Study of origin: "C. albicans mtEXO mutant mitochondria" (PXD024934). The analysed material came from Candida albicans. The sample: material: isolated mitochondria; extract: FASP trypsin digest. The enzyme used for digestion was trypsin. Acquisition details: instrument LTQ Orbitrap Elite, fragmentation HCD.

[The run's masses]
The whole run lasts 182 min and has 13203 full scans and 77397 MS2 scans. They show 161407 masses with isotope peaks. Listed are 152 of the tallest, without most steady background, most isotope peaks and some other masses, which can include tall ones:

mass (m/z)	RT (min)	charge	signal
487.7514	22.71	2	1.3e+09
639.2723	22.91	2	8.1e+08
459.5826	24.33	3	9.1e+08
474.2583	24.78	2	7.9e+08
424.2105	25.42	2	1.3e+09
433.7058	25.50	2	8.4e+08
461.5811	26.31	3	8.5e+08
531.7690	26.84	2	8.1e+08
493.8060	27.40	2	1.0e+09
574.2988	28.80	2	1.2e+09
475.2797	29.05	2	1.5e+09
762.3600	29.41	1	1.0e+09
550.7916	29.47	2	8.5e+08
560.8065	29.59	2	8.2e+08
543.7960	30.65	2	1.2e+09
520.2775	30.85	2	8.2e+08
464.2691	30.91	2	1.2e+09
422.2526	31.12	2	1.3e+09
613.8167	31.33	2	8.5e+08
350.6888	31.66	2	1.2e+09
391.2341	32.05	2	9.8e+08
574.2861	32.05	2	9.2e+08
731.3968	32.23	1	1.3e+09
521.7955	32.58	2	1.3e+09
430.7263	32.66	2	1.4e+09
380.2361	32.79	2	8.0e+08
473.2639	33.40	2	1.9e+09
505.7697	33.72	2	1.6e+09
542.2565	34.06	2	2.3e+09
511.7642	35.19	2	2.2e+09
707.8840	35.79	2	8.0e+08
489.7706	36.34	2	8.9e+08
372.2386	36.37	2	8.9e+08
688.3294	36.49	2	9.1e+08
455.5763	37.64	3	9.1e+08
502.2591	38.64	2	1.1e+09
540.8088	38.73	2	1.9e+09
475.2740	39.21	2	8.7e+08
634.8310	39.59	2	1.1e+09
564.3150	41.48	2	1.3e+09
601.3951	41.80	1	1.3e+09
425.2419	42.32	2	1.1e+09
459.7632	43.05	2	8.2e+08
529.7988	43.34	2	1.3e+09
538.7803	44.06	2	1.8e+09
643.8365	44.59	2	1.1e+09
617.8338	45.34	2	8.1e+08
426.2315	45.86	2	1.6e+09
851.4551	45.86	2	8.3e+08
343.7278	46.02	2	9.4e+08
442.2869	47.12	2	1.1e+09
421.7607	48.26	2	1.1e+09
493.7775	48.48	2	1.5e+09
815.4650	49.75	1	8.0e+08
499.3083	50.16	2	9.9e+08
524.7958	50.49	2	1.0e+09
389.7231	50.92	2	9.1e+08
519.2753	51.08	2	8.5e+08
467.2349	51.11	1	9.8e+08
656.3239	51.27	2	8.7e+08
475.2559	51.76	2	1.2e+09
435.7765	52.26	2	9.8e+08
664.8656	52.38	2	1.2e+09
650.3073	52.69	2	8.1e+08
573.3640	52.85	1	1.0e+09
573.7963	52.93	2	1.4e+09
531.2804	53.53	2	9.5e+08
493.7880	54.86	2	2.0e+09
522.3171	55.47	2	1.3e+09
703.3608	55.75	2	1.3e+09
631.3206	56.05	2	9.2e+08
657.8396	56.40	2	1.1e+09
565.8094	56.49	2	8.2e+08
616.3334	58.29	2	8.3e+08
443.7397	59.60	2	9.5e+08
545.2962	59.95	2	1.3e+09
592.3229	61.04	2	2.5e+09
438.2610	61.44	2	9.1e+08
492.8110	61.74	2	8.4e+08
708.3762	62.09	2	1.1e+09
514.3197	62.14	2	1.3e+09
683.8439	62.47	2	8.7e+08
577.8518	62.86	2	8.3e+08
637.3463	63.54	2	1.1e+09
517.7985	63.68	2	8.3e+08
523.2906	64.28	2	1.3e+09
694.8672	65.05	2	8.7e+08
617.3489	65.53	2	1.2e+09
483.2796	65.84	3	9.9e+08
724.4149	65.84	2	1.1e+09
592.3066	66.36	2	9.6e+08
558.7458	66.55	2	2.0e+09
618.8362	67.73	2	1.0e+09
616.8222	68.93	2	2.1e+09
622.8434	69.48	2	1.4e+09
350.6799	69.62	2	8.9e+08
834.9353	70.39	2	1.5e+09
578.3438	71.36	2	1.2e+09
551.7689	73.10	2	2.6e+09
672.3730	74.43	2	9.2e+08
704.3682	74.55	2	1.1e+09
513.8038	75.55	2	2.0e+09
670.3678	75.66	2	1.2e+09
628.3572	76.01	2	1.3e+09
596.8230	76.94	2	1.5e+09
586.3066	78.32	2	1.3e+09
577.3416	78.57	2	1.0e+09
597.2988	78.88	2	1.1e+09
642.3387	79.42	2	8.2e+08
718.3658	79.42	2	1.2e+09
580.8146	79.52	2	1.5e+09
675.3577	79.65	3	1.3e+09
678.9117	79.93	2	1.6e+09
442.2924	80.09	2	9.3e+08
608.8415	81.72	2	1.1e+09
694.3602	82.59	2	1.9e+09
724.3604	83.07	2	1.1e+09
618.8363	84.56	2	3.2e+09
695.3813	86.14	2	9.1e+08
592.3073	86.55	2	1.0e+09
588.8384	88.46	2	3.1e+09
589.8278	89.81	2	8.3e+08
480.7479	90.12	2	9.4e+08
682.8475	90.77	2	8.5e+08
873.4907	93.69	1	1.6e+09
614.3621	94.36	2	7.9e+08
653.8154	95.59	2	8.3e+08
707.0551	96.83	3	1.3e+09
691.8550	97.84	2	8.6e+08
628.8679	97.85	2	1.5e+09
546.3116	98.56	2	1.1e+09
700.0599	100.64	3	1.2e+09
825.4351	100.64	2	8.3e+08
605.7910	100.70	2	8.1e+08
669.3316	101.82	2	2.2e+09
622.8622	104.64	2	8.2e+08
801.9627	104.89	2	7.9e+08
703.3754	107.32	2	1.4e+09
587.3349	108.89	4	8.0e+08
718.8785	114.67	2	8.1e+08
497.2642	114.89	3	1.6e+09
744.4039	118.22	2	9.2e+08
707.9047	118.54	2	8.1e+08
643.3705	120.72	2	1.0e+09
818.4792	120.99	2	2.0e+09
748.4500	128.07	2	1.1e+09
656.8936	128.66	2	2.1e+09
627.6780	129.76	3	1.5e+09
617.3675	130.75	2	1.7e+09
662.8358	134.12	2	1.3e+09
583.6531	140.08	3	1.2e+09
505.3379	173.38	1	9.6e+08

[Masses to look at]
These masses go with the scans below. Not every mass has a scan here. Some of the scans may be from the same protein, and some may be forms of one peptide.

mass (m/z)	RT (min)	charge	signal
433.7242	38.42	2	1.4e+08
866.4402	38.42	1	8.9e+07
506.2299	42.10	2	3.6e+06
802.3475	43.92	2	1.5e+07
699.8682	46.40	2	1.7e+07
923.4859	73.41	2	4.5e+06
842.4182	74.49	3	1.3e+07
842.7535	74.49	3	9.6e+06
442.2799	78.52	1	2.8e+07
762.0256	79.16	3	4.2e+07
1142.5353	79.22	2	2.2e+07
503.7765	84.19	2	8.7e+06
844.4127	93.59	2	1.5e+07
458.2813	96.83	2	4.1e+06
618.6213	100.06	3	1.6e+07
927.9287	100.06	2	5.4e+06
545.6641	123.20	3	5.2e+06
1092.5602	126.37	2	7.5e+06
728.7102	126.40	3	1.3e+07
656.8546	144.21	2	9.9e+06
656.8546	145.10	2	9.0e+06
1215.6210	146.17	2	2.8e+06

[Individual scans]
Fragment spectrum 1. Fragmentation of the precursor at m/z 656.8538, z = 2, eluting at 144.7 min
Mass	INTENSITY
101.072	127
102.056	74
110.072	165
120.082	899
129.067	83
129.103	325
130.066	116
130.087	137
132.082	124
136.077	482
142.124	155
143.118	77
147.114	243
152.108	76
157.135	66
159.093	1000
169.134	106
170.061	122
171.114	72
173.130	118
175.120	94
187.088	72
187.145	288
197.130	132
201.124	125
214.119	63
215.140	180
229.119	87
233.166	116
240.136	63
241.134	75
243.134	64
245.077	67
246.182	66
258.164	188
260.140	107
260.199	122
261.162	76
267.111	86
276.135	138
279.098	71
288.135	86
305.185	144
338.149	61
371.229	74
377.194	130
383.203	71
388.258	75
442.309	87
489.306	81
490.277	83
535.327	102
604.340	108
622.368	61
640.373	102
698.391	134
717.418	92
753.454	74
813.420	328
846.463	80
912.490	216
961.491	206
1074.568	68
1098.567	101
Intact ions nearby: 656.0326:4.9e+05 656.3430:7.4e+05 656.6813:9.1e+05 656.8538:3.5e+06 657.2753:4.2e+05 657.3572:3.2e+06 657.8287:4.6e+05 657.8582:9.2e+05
Fragment assignments: 147.114 = y1; 260.199 = y2; 388.258 = y3; 535.327 = y4; 698.391 = y5; 813.420 = y6; 912.490 = y7; 1098.567 = y8; 215.140 = b2; 129.103 = y1-H2O; 130.087 = y1-NH3; 371.229 = y3-NH3; 197.130 = b2-H2O; 187.145 = a2; 260.140 = internal-TW-CO; 276.135 = internal-FQ; 279.098 = internal-DY; 288.135 = internal-TW; 101.072 = imm Q; 120.082 = imm F; 136.077 = imm Y; 159.093 = imm W
Suggested sequence: LTWVDYFQLK
Conf.: secure
Protein: Presequence translocated-associated motor subunit PAM17, mitochondrial (PAM17, Q5AEM8)

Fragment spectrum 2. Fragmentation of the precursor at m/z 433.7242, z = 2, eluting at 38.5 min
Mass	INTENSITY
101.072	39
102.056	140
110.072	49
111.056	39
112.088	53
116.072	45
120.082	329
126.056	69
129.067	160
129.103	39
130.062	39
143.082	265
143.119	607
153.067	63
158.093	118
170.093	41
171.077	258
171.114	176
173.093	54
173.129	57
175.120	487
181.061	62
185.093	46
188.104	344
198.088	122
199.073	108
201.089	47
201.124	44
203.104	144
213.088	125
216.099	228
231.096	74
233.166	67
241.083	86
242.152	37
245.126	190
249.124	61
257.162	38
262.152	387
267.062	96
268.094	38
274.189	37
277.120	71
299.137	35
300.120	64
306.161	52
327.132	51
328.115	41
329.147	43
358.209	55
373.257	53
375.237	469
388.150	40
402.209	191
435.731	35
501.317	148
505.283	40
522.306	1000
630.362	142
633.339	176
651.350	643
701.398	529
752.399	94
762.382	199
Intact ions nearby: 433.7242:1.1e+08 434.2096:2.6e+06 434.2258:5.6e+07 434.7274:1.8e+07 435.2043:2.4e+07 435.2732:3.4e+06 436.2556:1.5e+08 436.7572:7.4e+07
Fragment assignments: 175.120 = y1; 262.152 = y2; 375.237 = y3; 522.306 = y4; 651.350 = y5; 752.399 = y6; 216.099 = b2; 158.093 = y1-NH3; 245.126 = y2-NH3; 358.209 = y3-NH3; 505.283 = y4-NH3; 633.339 = y5-H2O; 198.088 = b2-H2O; 199.073 = b2-NH3; 327.132 = b3-H2O; 328.115 = b3-NH3; 188.104 = a2; 173.129 = internal-LS-CO; 201.124 = internal-LS; 249.124 = internal-EF-CO; 277.120 = internal-EF; 102.056 = imm E; 112.088 = imm R-NH3; 120.082 = imm F
Suggested sequence: NTEFLSR
Conf.: secure
Protein: Presequence translocated-associated motor subunit PAM17, mitochondrial (PAM17, Q5AEM8)

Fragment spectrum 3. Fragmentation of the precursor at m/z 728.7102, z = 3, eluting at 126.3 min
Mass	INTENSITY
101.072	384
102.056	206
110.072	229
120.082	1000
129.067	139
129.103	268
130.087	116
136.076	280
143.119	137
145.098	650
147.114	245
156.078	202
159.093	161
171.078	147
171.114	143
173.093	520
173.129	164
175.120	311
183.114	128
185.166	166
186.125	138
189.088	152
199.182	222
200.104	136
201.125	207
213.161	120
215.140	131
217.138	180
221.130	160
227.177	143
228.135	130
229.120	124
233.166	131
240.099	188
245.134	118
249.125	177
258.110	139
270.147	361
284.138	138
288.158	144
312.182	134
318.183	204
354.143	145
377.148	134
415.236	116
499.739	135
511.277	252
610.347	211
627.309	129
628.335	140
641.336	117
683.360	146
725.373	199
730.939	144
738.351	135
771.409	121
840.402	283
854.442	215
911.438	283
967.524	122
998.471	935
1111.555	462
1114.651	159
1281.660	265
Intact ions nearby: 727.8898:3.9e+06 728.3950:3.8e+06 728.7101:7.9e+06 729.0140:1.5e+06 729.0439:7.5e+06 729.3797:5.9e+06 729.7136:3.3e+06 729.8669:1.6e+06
Fragment assignments: 175.120 = y1; 312.182 = y2; 511.277 = y4; 610.347 = y5; 725.373 = y6; 840.402 = y7; 911.438 = y8; 998.471 = y9; 499.739 = y9²⁺; 1111.555 = y10; 1281.660 = y12; 641.336 = y12²⁺; 771.409 = y14²⁺; 628.335 = y17³⁺; 173.093 = b2; 145.098 = a2; 143.119 = internal-LG-CO; 171.114 = internal-LG; 173.129 = internal-IS-CO; 183.114 = internal-IS-H2O; 199.182 = internal-LI-CO; 200.104 = internal-AQ; 201.125 = internal-IS; 227.177 = internal-LI; 240.099 = internal-EQ-H2O; 258.110 = internal-EQ; 318.183 = internal-FLG; 101.072 = imm Q; 102.056 = imm E; 110.072 = imm H; 120.082 = imm F
Suggested sequence: TAEQNVFLGLISADDVAQHR
Conf.: secure
Protein: Zinc finger-containing protein (ZPR1, Q5A934)

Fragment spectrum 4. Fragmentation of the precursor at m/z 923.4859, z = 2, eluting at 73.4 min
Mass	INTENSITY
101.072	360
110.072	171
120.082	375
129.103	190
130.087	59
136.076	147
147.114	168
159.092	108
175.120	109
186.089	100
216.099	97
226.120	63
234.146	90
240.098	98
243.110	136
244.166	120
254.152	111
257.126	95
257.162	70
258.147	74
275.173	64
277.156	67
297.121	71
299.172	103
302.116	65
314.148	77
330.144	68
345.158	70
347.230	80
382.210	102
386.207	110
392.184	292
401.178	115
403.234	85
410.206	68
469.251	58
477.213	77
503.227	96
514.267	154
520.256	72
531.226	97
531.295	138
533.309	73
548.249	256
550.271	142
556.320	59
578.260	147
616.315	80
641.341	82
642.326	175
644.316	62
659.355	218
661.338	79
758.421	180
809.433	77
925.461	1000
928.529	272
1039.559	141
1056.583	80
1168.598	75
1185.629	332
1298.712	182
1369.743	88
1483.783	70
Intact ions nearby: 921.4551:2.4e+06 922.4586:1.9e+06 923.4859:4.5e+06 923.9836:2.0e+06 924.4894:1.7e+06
Fragment assignments: 147.114 = y1; 275.173 = y2; 403.234 = y3; 531.295 = y4; 659.355 = y5; 758.421 = y6; 928.529 = y8; 1056.583 = y9; 1185.629 = y10; 1298.712 = y11; 1369.743 = y12; 1483.783 = y13; 477.213 = b4; 548.249 = b5; 661.338 = b6; 129.103 = y1-H2O; 130.087 = y1-NH3; 257.162 = y2-H2O; 258.147 = y2-NH3; 386.207 = y3-NH3; 514.267 = y4-NH3; 642.326 = y5-NH3; 1039.559 = y9-NH3; 1168.598 = y10-NH3; 641.341 = y11-NH3²⁺; 345.158 = b3-H2O; 531.226 = b5-NH3; 644.316 = b6-NH3; 520.256 = a5; 186.089 = internal-NA; 216.099 = internal-SQ; 243.110 = internal-QN; 257.126 = internal-QQ; 299.172 = internal-NAI; 314.148 = internal-QNA; 330.144 = internal-SQN; 401.178 = internal-SQNA; 101.072 = imm Q; 120.082 = imm F
Suggested sequence: FSQNAIEQGLVQQQQK
Conf.: secure
Protein: Acyl-CoA desaturase (OLE1, Q5A747)

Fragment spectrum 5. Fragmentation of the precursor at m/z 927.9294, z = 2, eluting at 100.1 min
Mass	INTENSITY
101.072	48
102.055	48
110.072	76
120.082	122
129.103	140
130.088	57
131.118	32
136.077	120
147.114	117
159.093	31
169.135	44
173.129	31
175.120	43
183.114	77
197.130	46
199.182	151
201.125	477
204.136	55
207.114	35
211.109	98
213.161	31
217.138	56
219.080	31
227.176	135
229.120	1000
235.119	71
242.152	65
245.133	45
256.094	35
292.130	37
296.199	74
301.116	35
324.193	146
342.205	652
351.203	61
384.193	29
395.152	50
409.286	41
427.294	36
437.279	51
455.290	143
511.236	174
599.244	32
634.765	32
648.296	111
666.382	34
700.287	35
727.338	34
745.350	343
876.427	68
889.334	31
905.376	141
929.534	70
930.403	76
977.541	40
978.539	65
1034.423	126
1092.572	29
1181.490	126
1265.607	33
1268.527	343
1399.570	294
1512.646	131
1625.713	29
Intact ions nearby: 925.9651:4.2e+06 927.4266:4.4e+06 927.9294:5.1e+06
Fragment assignments: 147.114 = y1; 351.203 = y3; 511.236 = y4; 648.296 = y5; 745.350 = y6; 905.376 = y7; 1034.423 = y8; 1181.490 = y9; 1268.527 = y10; 634.765 = y10²⁺; 1399.570 = y11; 700.287 = y11²⁺; 1512.646 = y12; 229.120 = b2; 342.205 = b3; 455.290 = b4; 129.103 = y1-H2O; 130.088 = y1-NH3; 211.109 = b2-H2O; 324.193 = b3-H2O; 437.279 = b4-H2O; 102.055 = a1; 201.125 = a2; 427.294 = a4; 199.182 = internal-II-CO; 213.161 = internal-VI; 217.138 = internal-IM-CO; 219.080 = internal-MS; 227.176 = internal-II; 235.119 = internal-PH; 245.133 = internal-IM; 395.152 = internal-C(cam)PH; 599.244 = internal-PHC(cam)GF; 110.072 = imm H; 120.082 = imm F
Suggested sequence: EVIIMSFEC(cam)PHC(cam)GFK with an M+1 precursor
Conf.: secure
Protein: Zinc finger-containing protein (ZPR1, Q5A934)

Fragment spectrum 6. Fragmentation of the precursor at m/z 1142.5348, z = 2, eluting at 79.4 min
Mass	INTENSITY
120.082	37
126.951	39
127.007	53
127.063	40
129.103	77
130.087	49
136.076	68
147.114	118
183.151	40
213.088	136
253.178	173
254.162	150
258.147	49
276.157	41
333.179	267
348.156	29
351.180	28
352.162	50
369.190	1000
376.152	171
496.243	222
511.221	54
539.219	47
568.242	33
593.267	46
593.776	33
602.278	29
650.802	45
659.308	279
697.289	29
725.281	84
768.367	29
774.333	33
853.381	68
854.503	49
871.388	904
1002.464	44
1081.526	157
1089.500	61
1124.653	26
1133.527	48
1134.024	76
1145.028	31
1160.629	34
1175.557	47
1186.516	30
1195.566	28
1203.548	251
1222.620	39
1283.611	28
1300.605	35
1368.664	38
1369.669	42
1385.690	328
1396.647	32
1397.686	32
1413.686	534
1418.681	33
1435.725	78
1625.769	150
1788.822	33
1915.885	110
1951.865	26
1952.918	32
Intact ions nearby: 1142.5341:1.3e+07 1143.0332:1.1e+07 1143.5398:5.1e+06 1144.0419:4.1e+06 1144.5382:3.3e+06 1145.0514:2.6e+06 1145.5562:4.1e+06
Fragment assignments: 147.114 = y1; 276.157 = y2; 333.179 = y3; 496.243 = y4; 659.308 = y5; 774.333 = y6; 871.388 = y7; 1081.526 = y9; 1195.566 = y10; 1915.885 = y17; 254.162 = b2; 369.190 = b3; 768.367 = b7; 1002.464 = b9; 1089.500 = b10; 1203.548 = b11; 602.278 = b11²⁺; 1300.605 = b12; 650.802 = b12²⁺; 1413.686 = b13; 1625.769 = b15; 1788.822 = b16; 129.103 = y1-H2O; 130.087 = y1-NH3; 258.147 = y2-H2O; 853.381 = y7-H2O; 351.180 = b3-H2O; 352.162 = b3-NH3; 1186.516 = b11-NH3; 593.267 = b11-H2O²⁺; 1396.647 = b13-NH3; 1175.557 = a11; 1385.690 = a13; 1133.527 = prec-H2O²⁺; 1134.024 = prec-NH3²⁺; 213.088 = internal-PD; 376.152 = internal-PDY; 539.219 = internal-PDYY; 725.281 = internal-PDYYGE; 120.082 = imm F; 136.076 = imm Y
Suggested sequence: RPDPSSQSFSNPIPDYYGEK
Conf.: secure
Protein: Presequence translocated-associated motor subunit PAM17, mitochondrial (PAM17, Q5AEM8)

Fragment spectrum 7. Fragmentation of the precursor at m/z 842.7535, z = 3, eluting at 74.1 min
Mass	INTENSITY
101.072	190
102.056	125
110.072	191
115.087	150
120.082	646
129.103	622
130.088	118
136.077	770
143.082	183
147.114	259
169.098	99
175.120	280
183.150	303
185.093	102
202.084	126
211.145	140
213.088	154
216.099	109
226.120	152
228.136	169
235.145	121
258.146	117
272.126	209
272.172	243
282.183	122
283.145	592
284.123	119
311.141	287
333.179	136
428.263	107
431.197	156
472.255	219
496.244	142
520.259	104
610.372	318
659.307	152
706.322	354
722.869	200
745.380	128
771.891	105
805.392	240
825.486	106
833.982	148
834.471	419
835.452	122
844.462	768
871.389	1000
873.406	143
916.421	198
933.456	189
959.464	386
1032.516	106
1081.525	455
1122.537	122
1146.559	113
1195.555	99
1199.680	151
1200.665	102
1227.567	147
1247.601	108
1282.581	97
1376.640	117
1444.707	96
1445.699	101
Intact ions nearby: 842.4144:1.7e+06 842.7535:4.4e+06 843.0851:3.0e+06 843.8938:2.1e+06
Fragment assignments: 147.114 = y1; 333.179 = y3; 496.244 = y4; 659.307 = y5; 871.389 = y7; 1081.525 = y9; 1195.555 = y10; 610.372 = b5; 1444.707 = b13; 722.869 = b13²⁺; 129.103 = y1-H2O; 130.088 = y1-NH3; 258.146 = y2-H2O; 272.126 = internal-PSS; 101.072 = imm Q; 102.056 = imm E; 120.082 = imm F; 136.077 = imm Y; 1445.699 = b13 isotope
Suggested sequence: IKRPDPSSQSFSNPIPDYYGEK with an M+1 precursor
Conf.: probable
Protein: Presequence translocated-associated motor subunit PAM17, mitochondrial (PAM17, Q5AEM8)

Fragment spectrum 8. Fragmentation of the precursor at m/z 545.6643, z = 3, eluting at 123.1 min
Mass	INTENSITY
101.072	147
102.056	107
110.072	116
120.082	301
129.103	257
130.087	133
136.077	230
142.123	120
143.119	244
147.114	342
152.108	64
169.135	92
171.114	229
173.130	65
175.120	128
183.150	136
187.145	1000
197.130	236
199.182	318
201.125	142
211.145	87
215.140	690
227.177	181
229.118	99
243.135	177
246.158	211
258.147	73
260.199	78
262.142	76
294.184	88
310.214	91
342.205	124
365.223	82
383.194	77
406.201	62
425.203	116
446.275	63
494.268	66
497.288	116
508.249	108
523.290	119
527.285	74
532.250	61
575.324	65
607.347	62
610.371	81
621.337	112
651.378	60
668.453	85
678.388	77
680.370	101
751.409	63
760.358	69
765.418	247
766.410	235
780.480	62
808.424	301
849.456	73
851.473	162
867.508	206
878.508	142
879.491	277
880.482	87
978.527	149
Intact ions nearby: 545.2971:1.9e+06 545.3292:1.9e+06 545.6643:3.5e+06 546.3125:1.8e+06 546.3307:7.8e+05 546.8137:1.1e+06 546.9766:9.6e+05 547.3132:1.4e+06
Fragment assignments: 147.114 = y1; 497.288 = y4; 610.371 = y5; 780.480 = y7; 867.508 = y8; 129.103 = y1-H2O; 130.087 = y1-NH3; 523.290 = b5-H2O; 101.072 = a1; 102.056 = imm E; 110.072 = imm H
Suggested sequence: QEGLIIISGIIHNVK with an M+1 precursor
Conf.: probable
Protein: Acyl-CoA desaturase (OLE1, Q5A747)

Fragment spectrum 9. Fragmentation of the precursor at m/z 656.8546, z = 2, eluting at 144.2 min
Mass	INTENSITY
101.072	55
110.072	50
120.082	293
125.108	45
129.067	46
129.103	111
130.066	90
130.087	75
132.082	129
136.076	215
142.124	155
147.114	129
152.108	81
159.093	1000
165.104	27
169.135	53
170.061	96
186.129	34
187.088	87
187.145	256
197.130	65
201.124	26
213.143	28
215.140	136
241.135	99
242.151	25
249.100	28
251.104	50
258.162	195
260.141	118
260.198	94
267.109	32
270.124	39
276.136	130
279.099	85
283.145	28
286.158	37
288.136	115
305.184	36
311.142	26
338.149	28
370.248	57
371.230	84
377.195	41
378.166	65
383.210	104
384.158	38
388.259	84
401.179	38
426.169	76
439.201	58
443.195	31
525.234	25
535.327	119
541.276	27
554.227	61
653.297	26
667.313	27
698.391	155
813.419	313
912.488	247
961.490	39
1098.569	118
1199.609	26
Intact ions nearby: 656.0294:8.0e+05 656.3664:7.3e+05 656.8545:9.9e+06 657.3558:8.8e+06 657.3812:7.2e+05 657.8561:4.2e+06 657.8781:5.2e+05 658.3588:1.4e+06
Same precursor as scan 1. The peaks in common include scan 1's y1, y2, y3, y4, y5, y6, y7 and y8.
Fragment assignments: 147.114 = y1; 260.198 = y2; 388.259 = y3; 535.327 = y4; 698.391 = y5; 813.419 = y6; 912.488 = y7; 1098.569 = y8; 1199.609 = y9; 215.140 = b2; 129.103 = y1-H2O; 130.087 = y1-NH3; 370.248 = y3-H2O; 371.230 = y3-NH3; 541.276 = y8-NH3²⁺; 197.130 = b2-H2O; 383.210 = b3-H2O; 187.145 = a2; 242.151 = internal-QL; 251.104 = internal-DY-CO; 258.162 = internal-WV-CO; 260.141 = internal-TW-CO; 270.124 = internal-TW-H2O; 276.136 = internal-FQ; 279.099 = internal-DY; 283.145 = internal-YF-CO; 286.158 = internal-WV; 288.136 = internal-TW; 311.142 = internal-YF; 378.166 = internal-VDY; 426.169 = internal-DYF; 439.201 = internal-YFQ; 525.234 = internal-VDYF; 554.227 = internal-DYFQ; 101.072 = imm Q; 120.082 = imm F; 136.076 = imm Y; 159.093 = imm W
Suggested sequence: LTWVDYFQLK
Conf.: secure
Protein: Presequence translocated-associated motor subunit PAM17, mitochondrial (PAM17, Q5AEM8)

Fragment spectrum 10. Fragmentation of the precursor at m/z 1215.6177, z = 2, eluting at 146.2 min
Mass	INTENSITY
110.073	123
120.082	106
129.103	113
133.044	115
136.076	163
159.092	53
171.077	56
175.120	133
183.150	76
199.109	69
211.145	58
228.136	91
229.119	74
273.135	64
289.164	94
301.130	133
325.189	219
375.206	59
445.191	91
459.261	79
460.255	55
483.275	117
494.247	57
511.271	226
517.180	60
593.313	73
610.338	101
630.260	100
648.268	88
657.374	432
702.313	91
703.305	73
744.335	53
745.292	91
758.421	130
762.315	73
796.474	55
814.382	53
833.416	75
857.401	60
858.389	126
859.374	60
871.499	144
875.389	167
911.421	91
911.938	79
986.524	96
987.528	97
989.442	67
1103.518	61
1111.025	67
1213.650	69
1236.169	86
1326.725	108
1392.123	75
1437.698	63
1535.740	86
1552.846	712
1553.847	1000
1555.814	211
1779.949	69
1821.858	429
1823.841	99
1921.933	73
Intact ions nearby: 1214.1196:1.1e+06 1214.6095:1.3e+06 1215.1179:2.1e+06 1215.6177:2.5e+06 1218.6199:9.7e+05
Fragment assignments: 175.120 = y1; 289.164 = y3; 657.374 = y7; 758.421 = y8; 871.499 = y9; 986.524 = y10; 1213.650 = y12; 1326.725 = y13; 1552.846 = y15; 1779.949 = y17; 648.268 = b6; 762.315 = b7; 875.389 = b8; 517.180 = b5-H2O; 630.260 = b6-H2O; 745.292 = b7-NH3; 228.136 = internal-LGG; 325.189 = internal-NIP; 445.191 = internal-C(cam)GLN; 133.044 = imm C(cam); 987.528 = y10 isotope; 1553.847 = y15 isotope
Suggested sequence: SETC(cam)GLNIPELNLDLTPGTLGGR with an M+3 precursor
Conf.: secure
Protein: Zinc finger-containing protein (ZPR1, Q5A934)

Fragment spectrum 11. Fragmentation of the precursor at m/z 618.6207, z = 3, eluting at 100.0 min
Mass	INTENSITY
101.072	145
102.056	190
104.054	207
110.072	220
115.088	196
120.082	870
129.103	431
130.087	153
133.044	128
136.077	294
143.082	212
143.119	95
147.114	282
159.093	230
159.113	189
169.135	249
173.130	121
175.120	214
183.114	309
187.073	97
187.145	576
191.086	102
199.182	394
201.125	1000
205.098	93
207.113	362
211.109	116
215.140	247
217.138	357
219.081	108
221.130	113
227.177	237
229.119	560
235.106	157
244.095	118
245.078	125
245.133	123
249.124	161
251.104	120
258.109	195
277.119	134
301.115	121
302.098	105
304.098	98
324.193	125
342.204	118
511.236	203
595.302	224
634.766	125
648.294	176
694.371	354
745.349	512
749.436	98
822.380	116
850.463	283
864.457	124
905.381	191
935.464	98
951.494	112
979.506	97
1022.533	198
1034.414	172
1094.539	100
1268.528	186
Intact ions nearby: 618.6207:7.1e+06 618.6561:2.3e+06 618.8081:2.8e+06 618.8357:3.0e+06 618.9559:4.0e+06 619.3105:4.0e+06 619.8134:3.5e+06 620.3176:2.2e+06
Fragment assignments: 147.114 = y1; 511.236 = y4; 648.294 = y5; 745.349 = y6; 905.381 = y7; 1034.414 = y8; 1268.528 = y10; 634.766 = y10²⁺; 229.119 = b2; 342.204 = b3; 129.103 = y1-H2O; 130.087 = y1-NH3; 211.109 = b2-H2O; 324.193 = b3-H2O; 102.056 = a1; 201.125 = a2; 104.054 = imm M; 110.072 = imm H; 120.082 = imm F; 133.044 = imm C(cam)
Suggested sequence: EVIIMSFEC(cam)PHC(cam)GFK
Conf.: secure
Protein: Zinc finger-containing protein (ZPR1, Q5A934)

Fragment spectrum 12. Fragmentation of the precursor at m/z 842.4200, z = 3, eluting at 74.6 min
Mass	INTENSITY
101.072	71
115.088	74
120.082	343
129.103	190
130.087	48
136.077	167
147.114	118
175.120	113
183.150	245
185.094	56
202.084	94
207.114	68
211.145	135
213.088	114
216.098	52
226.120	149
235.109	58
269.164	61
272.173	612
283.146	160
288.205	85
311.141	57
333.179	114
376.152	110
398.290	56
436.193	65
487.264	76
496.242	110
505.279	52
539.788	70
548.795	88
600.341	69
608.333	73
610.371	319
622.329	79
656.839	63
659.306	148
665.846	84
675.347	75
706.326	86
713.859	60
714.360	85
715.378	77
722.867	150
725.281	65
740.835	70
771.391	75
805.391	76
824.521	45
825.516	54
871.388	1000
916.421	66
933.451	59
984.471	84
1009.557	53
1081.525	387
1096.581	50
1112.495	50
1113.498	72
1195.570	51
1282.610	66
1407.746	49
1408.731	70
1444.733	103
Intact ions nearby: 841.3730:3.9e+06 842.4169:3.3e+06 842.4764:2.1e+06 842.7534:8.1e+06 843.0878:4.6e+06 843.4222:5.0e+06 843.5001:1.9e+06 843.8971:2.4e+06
Relative to scan 6, this peptide measures about 241.18 Da heavier. Recurring here: scan 6's y1, y3, y4, y5, y7, y9 and y10. Shifted by that mass, divided by the ion's charge: scan 6's b3 to 610.371 (b5 here), b7 to 1009.557 (b9 here), b11 to 1444.733 (b13 here), b11²⁺ to 722.867 (b13²⁺ here), b12²⁺ to 771.391 (b14²⁺ here).
Fragment assignments: 147.114 = y1; 333.179 = y3; 496.242 = y4; 659.306 = y5; 871.388 = y7; 436.193 = y7²⁺; 984.471 = y8; 1081.525 = y9; 1195.570 = y10; 1282.610 = y11; 398.290 = b3; 610.371 = b5; 1009.557 = b9; 505.279 = b9²⁺; 1096.581 = b10; 548.795 = b10²⁺; 622.329 = b11²⁺; 665.846 = b12²⁺; 1444.733 = b13; 722.867 = b13²⁺; 771.391 = b14²⁺; 129.103 = y1-H2O; 130.087 = y1-NH3; 539.788 = b10-H2O²⁺; 656.839 = b12-H2O²⁺; 713.859 = b13-H2O²⁺; 714.360 = b13-NH3²⁺; 183.150 = internal-PI-CO; 185.094 = internal-PS; 202.084 = internal-SN; 207.114 = internal-SF-CO; 211.145 = internal-PI; 213.088 = internal-PD; 216.098 = internal-SQ; 235.109 = internal-SF; 376.152 = internal-PDY; 725.281 = internal-PDYYGE; 101.072 = imm Q; 120.082 = imm F; 136.077 = imm Y
Suggested sequence: IKRPDPSSQSFSNPIPDYYGEK
Conf.: secure
Protein: Presequence translocated-associated motor subunit PAM17, mitochondrial (PAM17, Q5AEM8)

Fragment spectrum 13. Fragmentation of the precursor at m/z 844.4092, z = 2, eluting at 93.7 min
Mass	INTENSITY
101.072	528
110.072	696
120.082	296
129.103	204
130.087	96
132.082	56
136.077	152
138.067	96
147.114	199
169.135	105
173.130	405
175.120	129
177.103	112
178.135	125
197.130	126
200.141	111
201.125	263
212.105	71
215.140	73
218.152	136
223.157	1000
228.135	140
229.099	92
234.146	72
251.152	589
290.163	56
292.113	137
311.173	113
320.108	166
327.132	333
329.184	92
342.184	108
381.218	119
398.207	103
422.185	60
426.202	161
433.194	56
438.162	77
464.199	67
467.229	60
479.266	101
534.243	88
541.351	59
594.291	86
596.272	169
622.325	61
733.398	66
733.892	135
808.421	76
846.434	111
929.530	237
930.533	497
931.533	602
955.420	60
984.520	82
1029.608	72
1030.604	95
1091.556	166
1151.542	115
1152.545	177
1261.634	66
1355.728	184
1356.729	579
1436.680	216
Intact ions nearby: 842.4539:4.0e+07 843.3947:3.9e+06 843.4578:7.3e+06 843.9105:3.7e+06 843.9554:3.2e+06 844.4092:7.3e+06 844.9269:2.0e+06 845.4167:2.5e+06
Fragment assignments: 147.114 = y1; 218.152 = y2; 479.266 = y4; 594.291 = y5; 808.421 = y7; 1091.556 = y9; 1436.680 = y12; 251.152 = b2; 467.229 = b4; 596.272 = b5; 129.103 = y1-H2O; 130.087 = y1-NH3; 200.141 = y2-H2O; 201.125 = y2-NH3; 223.157 = a2; 110.072 = imm H; 120.082 = imm F
Suggested sequence: HISEEPWTLDNFAK with an M+1 precursor
Conf.: probable
Protein: Acyl-CoA desaturase (OLE1, Q5A747)

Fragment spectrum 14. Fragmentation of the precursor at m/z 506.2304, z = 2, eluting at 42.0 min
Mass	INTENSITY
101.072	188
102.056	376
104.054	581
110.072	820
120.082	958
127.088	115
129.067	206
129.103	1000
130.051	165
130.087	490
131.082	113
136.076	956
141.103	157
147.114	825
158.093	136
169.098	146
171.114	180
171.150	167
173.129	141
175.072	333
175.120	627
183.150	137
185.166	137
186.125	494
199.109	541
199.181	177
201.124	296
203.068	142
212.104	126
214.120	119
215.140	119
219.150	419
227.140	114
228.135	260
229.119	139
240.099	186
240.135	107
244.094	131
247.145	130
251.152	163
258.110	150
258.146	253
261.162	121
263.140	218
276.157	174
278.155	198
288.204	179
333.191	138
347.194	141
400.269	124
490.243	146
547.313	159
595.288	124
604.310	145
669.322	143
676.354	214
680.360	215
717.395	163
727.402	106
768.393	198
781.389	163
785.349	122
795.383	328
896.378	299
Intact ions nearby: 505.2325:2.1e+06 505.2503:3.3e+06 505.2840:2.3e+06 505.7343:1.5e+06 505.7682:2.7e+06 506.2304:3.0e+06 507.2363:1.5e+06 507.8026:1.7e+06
Fragment assignments: 147.114 = y1; 276.157 = y2; 347.194 = y3; 547.313 = y5; 676.354 = y6; 203.068 = b2; 129.103 = y1-H2O; 130.087 = y1-NH3; 258.146 = y2-H2O; 175.072 = a2; 102.056 = imm E; 104.054 = imm M
Suggested sequence: DSMESLAEK with an M+2 precursor
Conf.: probable
Protein: Acyl-CoA desaturase (OLE1, Q5A747)

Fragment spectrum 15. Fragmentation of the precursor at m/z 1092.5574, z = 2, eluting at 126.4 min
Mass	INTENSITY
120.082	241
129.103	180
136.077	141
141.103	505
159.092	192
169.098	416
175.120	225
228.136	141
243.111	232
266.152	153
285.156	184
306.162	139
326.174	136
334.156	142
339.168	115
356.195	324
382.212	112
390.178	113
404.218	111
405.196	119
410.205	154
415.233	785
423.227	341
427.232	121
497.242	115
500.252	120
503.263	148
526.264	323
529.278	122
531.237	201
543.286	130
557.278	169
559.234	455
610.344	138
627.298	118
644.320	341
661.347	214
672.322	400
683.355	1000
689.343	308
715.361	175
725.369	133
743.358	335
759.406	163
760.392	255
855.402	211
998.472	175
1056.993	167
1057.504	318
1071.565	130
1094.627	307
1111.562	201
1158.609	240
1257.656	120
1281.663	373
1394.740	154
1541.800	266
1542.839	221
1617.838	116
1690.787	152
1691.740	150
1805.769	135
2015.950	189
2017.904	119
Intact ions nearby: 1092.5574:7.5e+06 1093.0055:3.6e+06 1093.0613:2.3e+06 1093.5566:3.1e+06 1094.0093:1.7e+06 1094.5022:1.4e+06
Same neutral mass as scan 3, at another charge and at about the same time. The peaks in common include scan 3's y1, y5, y6, y9, y10 and y12.
Fragment assignments: 175.120 = y1; 610.344 = y5; 725.369 = y6; 998.472 = y9; 1111.562 = y10; 1281.663 = y12; 1394.740 = y13; 1541.800 = y14; 120.082 = imm F
Suggested sequence: TAEQNVFLGLISADDVAQHR
Conf.: probable
Protein: Zinc finger-containing protein (ZPR1, Q5A934)

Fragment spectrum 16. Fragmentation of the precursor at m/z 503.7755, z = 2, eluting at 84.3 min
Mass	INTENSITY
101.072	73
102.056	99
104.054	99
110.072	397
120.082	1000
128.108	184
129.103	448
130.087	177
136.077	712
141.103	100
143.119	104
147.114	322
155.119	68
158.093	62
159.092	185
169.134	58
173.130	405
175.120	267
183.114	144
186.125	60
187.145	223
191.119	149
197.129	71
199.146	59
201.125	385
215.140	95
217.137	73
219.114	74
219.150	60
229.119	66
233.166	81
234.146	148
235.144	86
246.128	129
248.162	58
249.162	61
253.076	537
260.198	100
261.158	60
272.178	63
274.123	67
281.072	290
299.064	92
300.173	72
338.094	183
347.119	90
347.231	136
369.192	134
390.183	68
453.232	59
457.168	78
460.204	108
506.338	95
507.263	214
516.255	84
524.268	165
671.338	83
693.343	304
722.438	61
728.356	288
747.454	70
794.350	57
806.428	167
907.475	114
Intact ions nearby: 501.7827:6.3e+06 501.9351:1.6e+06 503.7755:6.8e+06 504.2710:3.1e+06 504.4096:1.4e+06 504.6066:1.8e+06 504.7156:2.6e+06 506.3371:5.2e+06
Fragment assignments: 147.114 = y1; 234.146 = y2; 347.231 = y3; 507.263 = y4; 693.343 = y5; 806.428 = y6; 907.475 = y7; 201.125 = b2; 129.103 = y1-H2O; 130.087 = y1-NH3; 183.114 = b2-H2O; 173.130 = a2; 460.204 = internal-IWC(cam); 159.092 = imm W
Suggested sequence: VTIWC(cam)LSK
Conf.: secure
Protein: Acyl-CoA desaturase (OLE1, Q5A747)

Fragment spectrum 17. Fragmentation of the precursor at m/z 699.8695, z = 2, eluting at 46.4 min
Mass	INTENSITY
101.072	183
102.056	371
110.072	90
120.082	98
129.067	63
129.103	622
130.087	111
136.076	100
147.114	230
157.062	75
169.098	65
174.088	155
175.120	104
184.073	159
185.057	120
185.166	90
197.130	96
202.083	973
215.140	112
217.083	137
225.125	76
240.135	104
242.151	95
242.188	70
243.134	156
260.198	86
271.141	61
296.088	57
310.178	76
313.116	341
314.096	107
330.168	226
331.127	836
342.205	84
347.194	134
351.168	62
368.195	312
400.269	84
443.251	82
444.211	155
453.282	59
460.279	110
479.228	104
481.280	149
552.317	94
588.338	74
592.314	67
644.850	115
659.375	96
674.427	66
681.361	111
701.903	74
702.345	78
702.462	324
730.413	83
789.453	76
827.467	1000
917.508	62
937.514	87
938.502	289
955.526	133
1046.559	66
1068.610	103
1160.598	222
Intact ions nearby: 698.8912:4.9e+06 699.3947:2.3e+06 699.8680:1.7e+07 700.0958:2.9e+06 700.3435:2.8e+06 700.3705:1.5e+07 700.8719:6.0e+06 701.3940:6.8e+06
Fragment assignments: 147.114 = y1; 347.194 = y3; 460.279 = y4; 588.338 = y5; 659.375 = y6; 730.413 = y7; 827.467 = y8; 955.526 = y9; 1068.610 = y10; 202.083 = b2; 331.127 = b3; 444.211 = b4; 129.103 = y1-H2O; 130.087 = y1-NH3; 330.168 = y3-NH3; 443.251 = y4-NH3; 937.514 = y9-H2O; 938.502 = y9-NH3; 184.073 = b2-H2O; 185.057 = b2-NH3; 313.116 = b3-H2O; 174.088 = a2; 169.098 = internal-PA; 215.140 = internal-EI-CO; 217.083 = internal-SE; 225.125 = internal-EI-H2O; 240.135 = internal-PAA; 242.151 = internal-IQ; 243.134 = internal-EI; 271.141 = internal-AAQ; 368.195 = internal-QPAA; 481.280 = internal-PAAQI; 552.317 = internal-PAAQIA; 101.072 = imm Q; 102.056 = imm E
Suggested sequence: NSEIQPAAQIAEK
Conf.: secure
Protein: Zinc finger-containing protein (ZPR1, Q5A934)

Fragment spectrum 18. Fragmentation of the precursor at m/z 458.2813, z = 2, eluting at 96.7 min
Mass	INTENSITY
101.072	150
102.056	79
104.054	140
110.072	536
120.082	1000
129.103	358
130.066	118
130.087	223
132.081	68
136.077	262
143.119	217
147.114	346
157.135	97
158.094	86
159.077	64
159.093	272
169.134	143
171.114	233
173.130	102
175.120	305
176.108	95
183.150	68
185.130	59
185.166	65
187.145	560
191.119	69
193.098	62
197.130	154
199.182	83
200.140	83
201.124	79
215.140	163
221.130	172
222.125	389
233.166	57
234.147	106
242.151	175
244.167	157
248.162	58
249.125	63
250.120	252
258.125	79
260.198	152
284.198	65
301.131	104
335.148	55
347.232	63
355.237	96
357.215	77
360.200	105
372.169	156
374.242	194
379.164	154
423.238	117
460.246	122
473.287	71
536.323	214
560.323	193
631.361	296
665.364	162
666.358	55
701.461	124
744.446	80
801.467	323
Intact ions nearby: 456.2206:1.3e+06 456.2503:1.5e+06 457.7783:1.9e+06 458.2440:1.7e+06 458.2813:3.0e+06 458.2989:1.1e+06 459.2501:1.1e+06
Fragment assignments: 147.114 = y1; 260.198 = y2; 374.242 = y3; 560.323 = y4; 631.361 = y5; 744.446 = y6; 801.467 = y7; 171.114 = b2; 284.198 = b3; 355.237 = b4; 129.103 = y1-H2O; 130.087 = y1-NH3; 357.215 = y3-NH3; 143.119 = a2; 242.151 = internal-GLA; 372.169 = internal-AWN; 159.093 = imm W
Suggested sequence: LGLAWNLK with an M+1 precursor
Conf.: secure
Protein: Acyl-CoA desaturase (OLE1, Q5A747)

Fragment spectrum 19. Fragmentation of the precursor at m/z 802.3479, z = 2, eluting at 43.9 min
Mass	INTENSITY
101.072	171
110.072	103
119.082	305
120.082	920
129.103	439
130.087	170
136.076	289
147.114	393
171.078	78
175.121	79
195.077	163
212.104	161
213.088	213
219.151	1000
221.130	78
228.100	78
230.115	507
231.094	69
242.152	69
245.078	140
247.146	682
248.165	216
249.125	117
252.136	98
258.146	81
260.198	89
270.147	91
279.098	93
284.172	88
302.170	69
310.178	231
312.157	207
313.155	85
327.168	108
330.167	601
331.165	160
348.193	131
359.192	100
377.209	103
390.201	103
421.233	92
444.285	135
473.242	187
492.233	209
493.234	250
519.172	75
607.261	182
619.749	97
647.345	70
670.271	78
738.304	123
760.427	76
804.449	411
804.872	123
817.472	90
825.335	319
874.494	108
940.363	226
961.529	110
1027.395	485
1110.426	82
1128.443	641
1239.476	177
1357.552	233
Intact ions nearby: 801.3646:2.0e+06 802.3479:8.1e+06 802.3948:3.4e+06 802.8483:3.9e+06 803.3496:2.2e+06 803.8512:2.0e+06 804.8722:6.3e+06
Fragment assignments: 147.114 = y1; 248.165 = y2; 377.209 = y3; 492.233 = y4; 607.261 = y5; 738.304 = y6; 825.335 = y7; 940.363 = y8; 1027.395 = y9; 1128.443 = y10; 1357.552 = y12; 247.146 = b2; 348.193 = b3; 129.103 = y1-H2O; 130.087 = y1-NH3; 359.192 = y3-H2O; 1110.426 = y10-H2O; 1239.476 = y11-NH3; 619.749 = y11-H2O²⁺; 670.271 = y12-H2O²⁺; 219.151 = a2; 212.104 = internal-TQ-H2O; 221.130 = internal-FT-CO; 230.115 = internal-TQ; 245.078 = internal-DE; 249.125 = internal-FT; 313.155 = internal-TQT-H2O; 331.165 = internal-TQT; 101.072 = imm Q; 120.082 = imm F
Suggested sequence: VFTQTSDSMDDETK
Conf.: secure
Protein: Zinc finger-containing protein (ZPR1, Q5A934)

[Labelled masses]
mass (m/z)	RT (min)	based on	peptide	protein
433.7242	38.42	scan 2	NTEFLSR	PAM17
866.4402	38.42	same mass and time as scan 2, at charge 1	NTEFLSR	PAM17
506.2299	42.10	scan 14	DSMESLAEK with an M+2 precursor	OLE1
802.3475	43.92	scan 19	VFTQTSDSMDDETK	ZPR1
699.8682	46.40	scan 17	NSEIQPAAQIAEK	ZPR1
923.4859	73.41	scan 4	FSQNAIEQGLVQQQQK	OLE1
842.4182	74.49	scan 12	IKRPDPSSQSFSNPIPDYYGEK	PAM17
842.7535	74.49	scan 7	IKRPDPSSQSFSNPIPDYYGEK with an M+1 precursor	PAM17
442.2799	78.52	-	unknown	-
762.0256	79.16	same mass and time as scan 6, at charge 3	RPDPSSQSFSNPIPDYYGEK	PAM17
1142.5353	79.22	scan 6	RPDPSSQSFSNPIPDYYGEK	PAM17
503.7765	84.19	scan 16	VTIWC(cam)LSK	OLE1
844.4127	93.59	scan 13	HISEEPWTLDNFAK with an M+1 precursor	OLE1
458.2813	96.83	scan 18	LGLAWNLK with an M+1 precursor	OLE1
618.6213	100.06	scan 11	EVIIMSFEC(cam)PHC(cam)GFK	ZPR1
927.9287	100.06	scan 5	EVIIMSFEC(cam)PHC(cam)GFK with an M+1 precursor	ZPR1
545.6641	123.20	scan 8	QEGLIIISGIIHNVK with an M+1 precursor	OLE1
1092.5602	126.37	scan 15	TAEQNVFLGLISADDVAQHR	ZPR1
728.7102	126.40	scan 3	TAEQNVFLGLISADDVAQHR	ZPR1
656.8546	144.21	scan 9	LTWVDYFQLK	PAM17
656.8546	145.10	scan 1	LTWVDYFQLK	PAM17
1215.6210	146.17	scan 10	SETC(cam)GLNIPELNLDLTPGTLGGR with an M+3 precursor	ZPR1

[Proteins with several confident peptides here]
- Scans 1, 2, 6, 7, 9 and 12: 4 peptides of Presequence translocated-associated motor subunit PAM17, mitochondrial (PAM17, Q5AEM8). These scans cover residues 37-46, 130-136 and 139-160 of its 185 residues.
- Scans 3, 5, 10, 11, 15, 17 and 19: 5 peptides of Zinc finger-containing protein (ZPR1, Q5A934). These scans cover residues 83-110, 236-255, 387-409 and 428-441 of its 509 residues.
- Scans 4, 8, 13, 14, 16 and 18: 6 peptides of Acyl-CoA desaturase (OLE1, Q5A747). These scans cover residues 55-63, 76-89, 337-352, 354-369 and 401-415 of its 486 residues.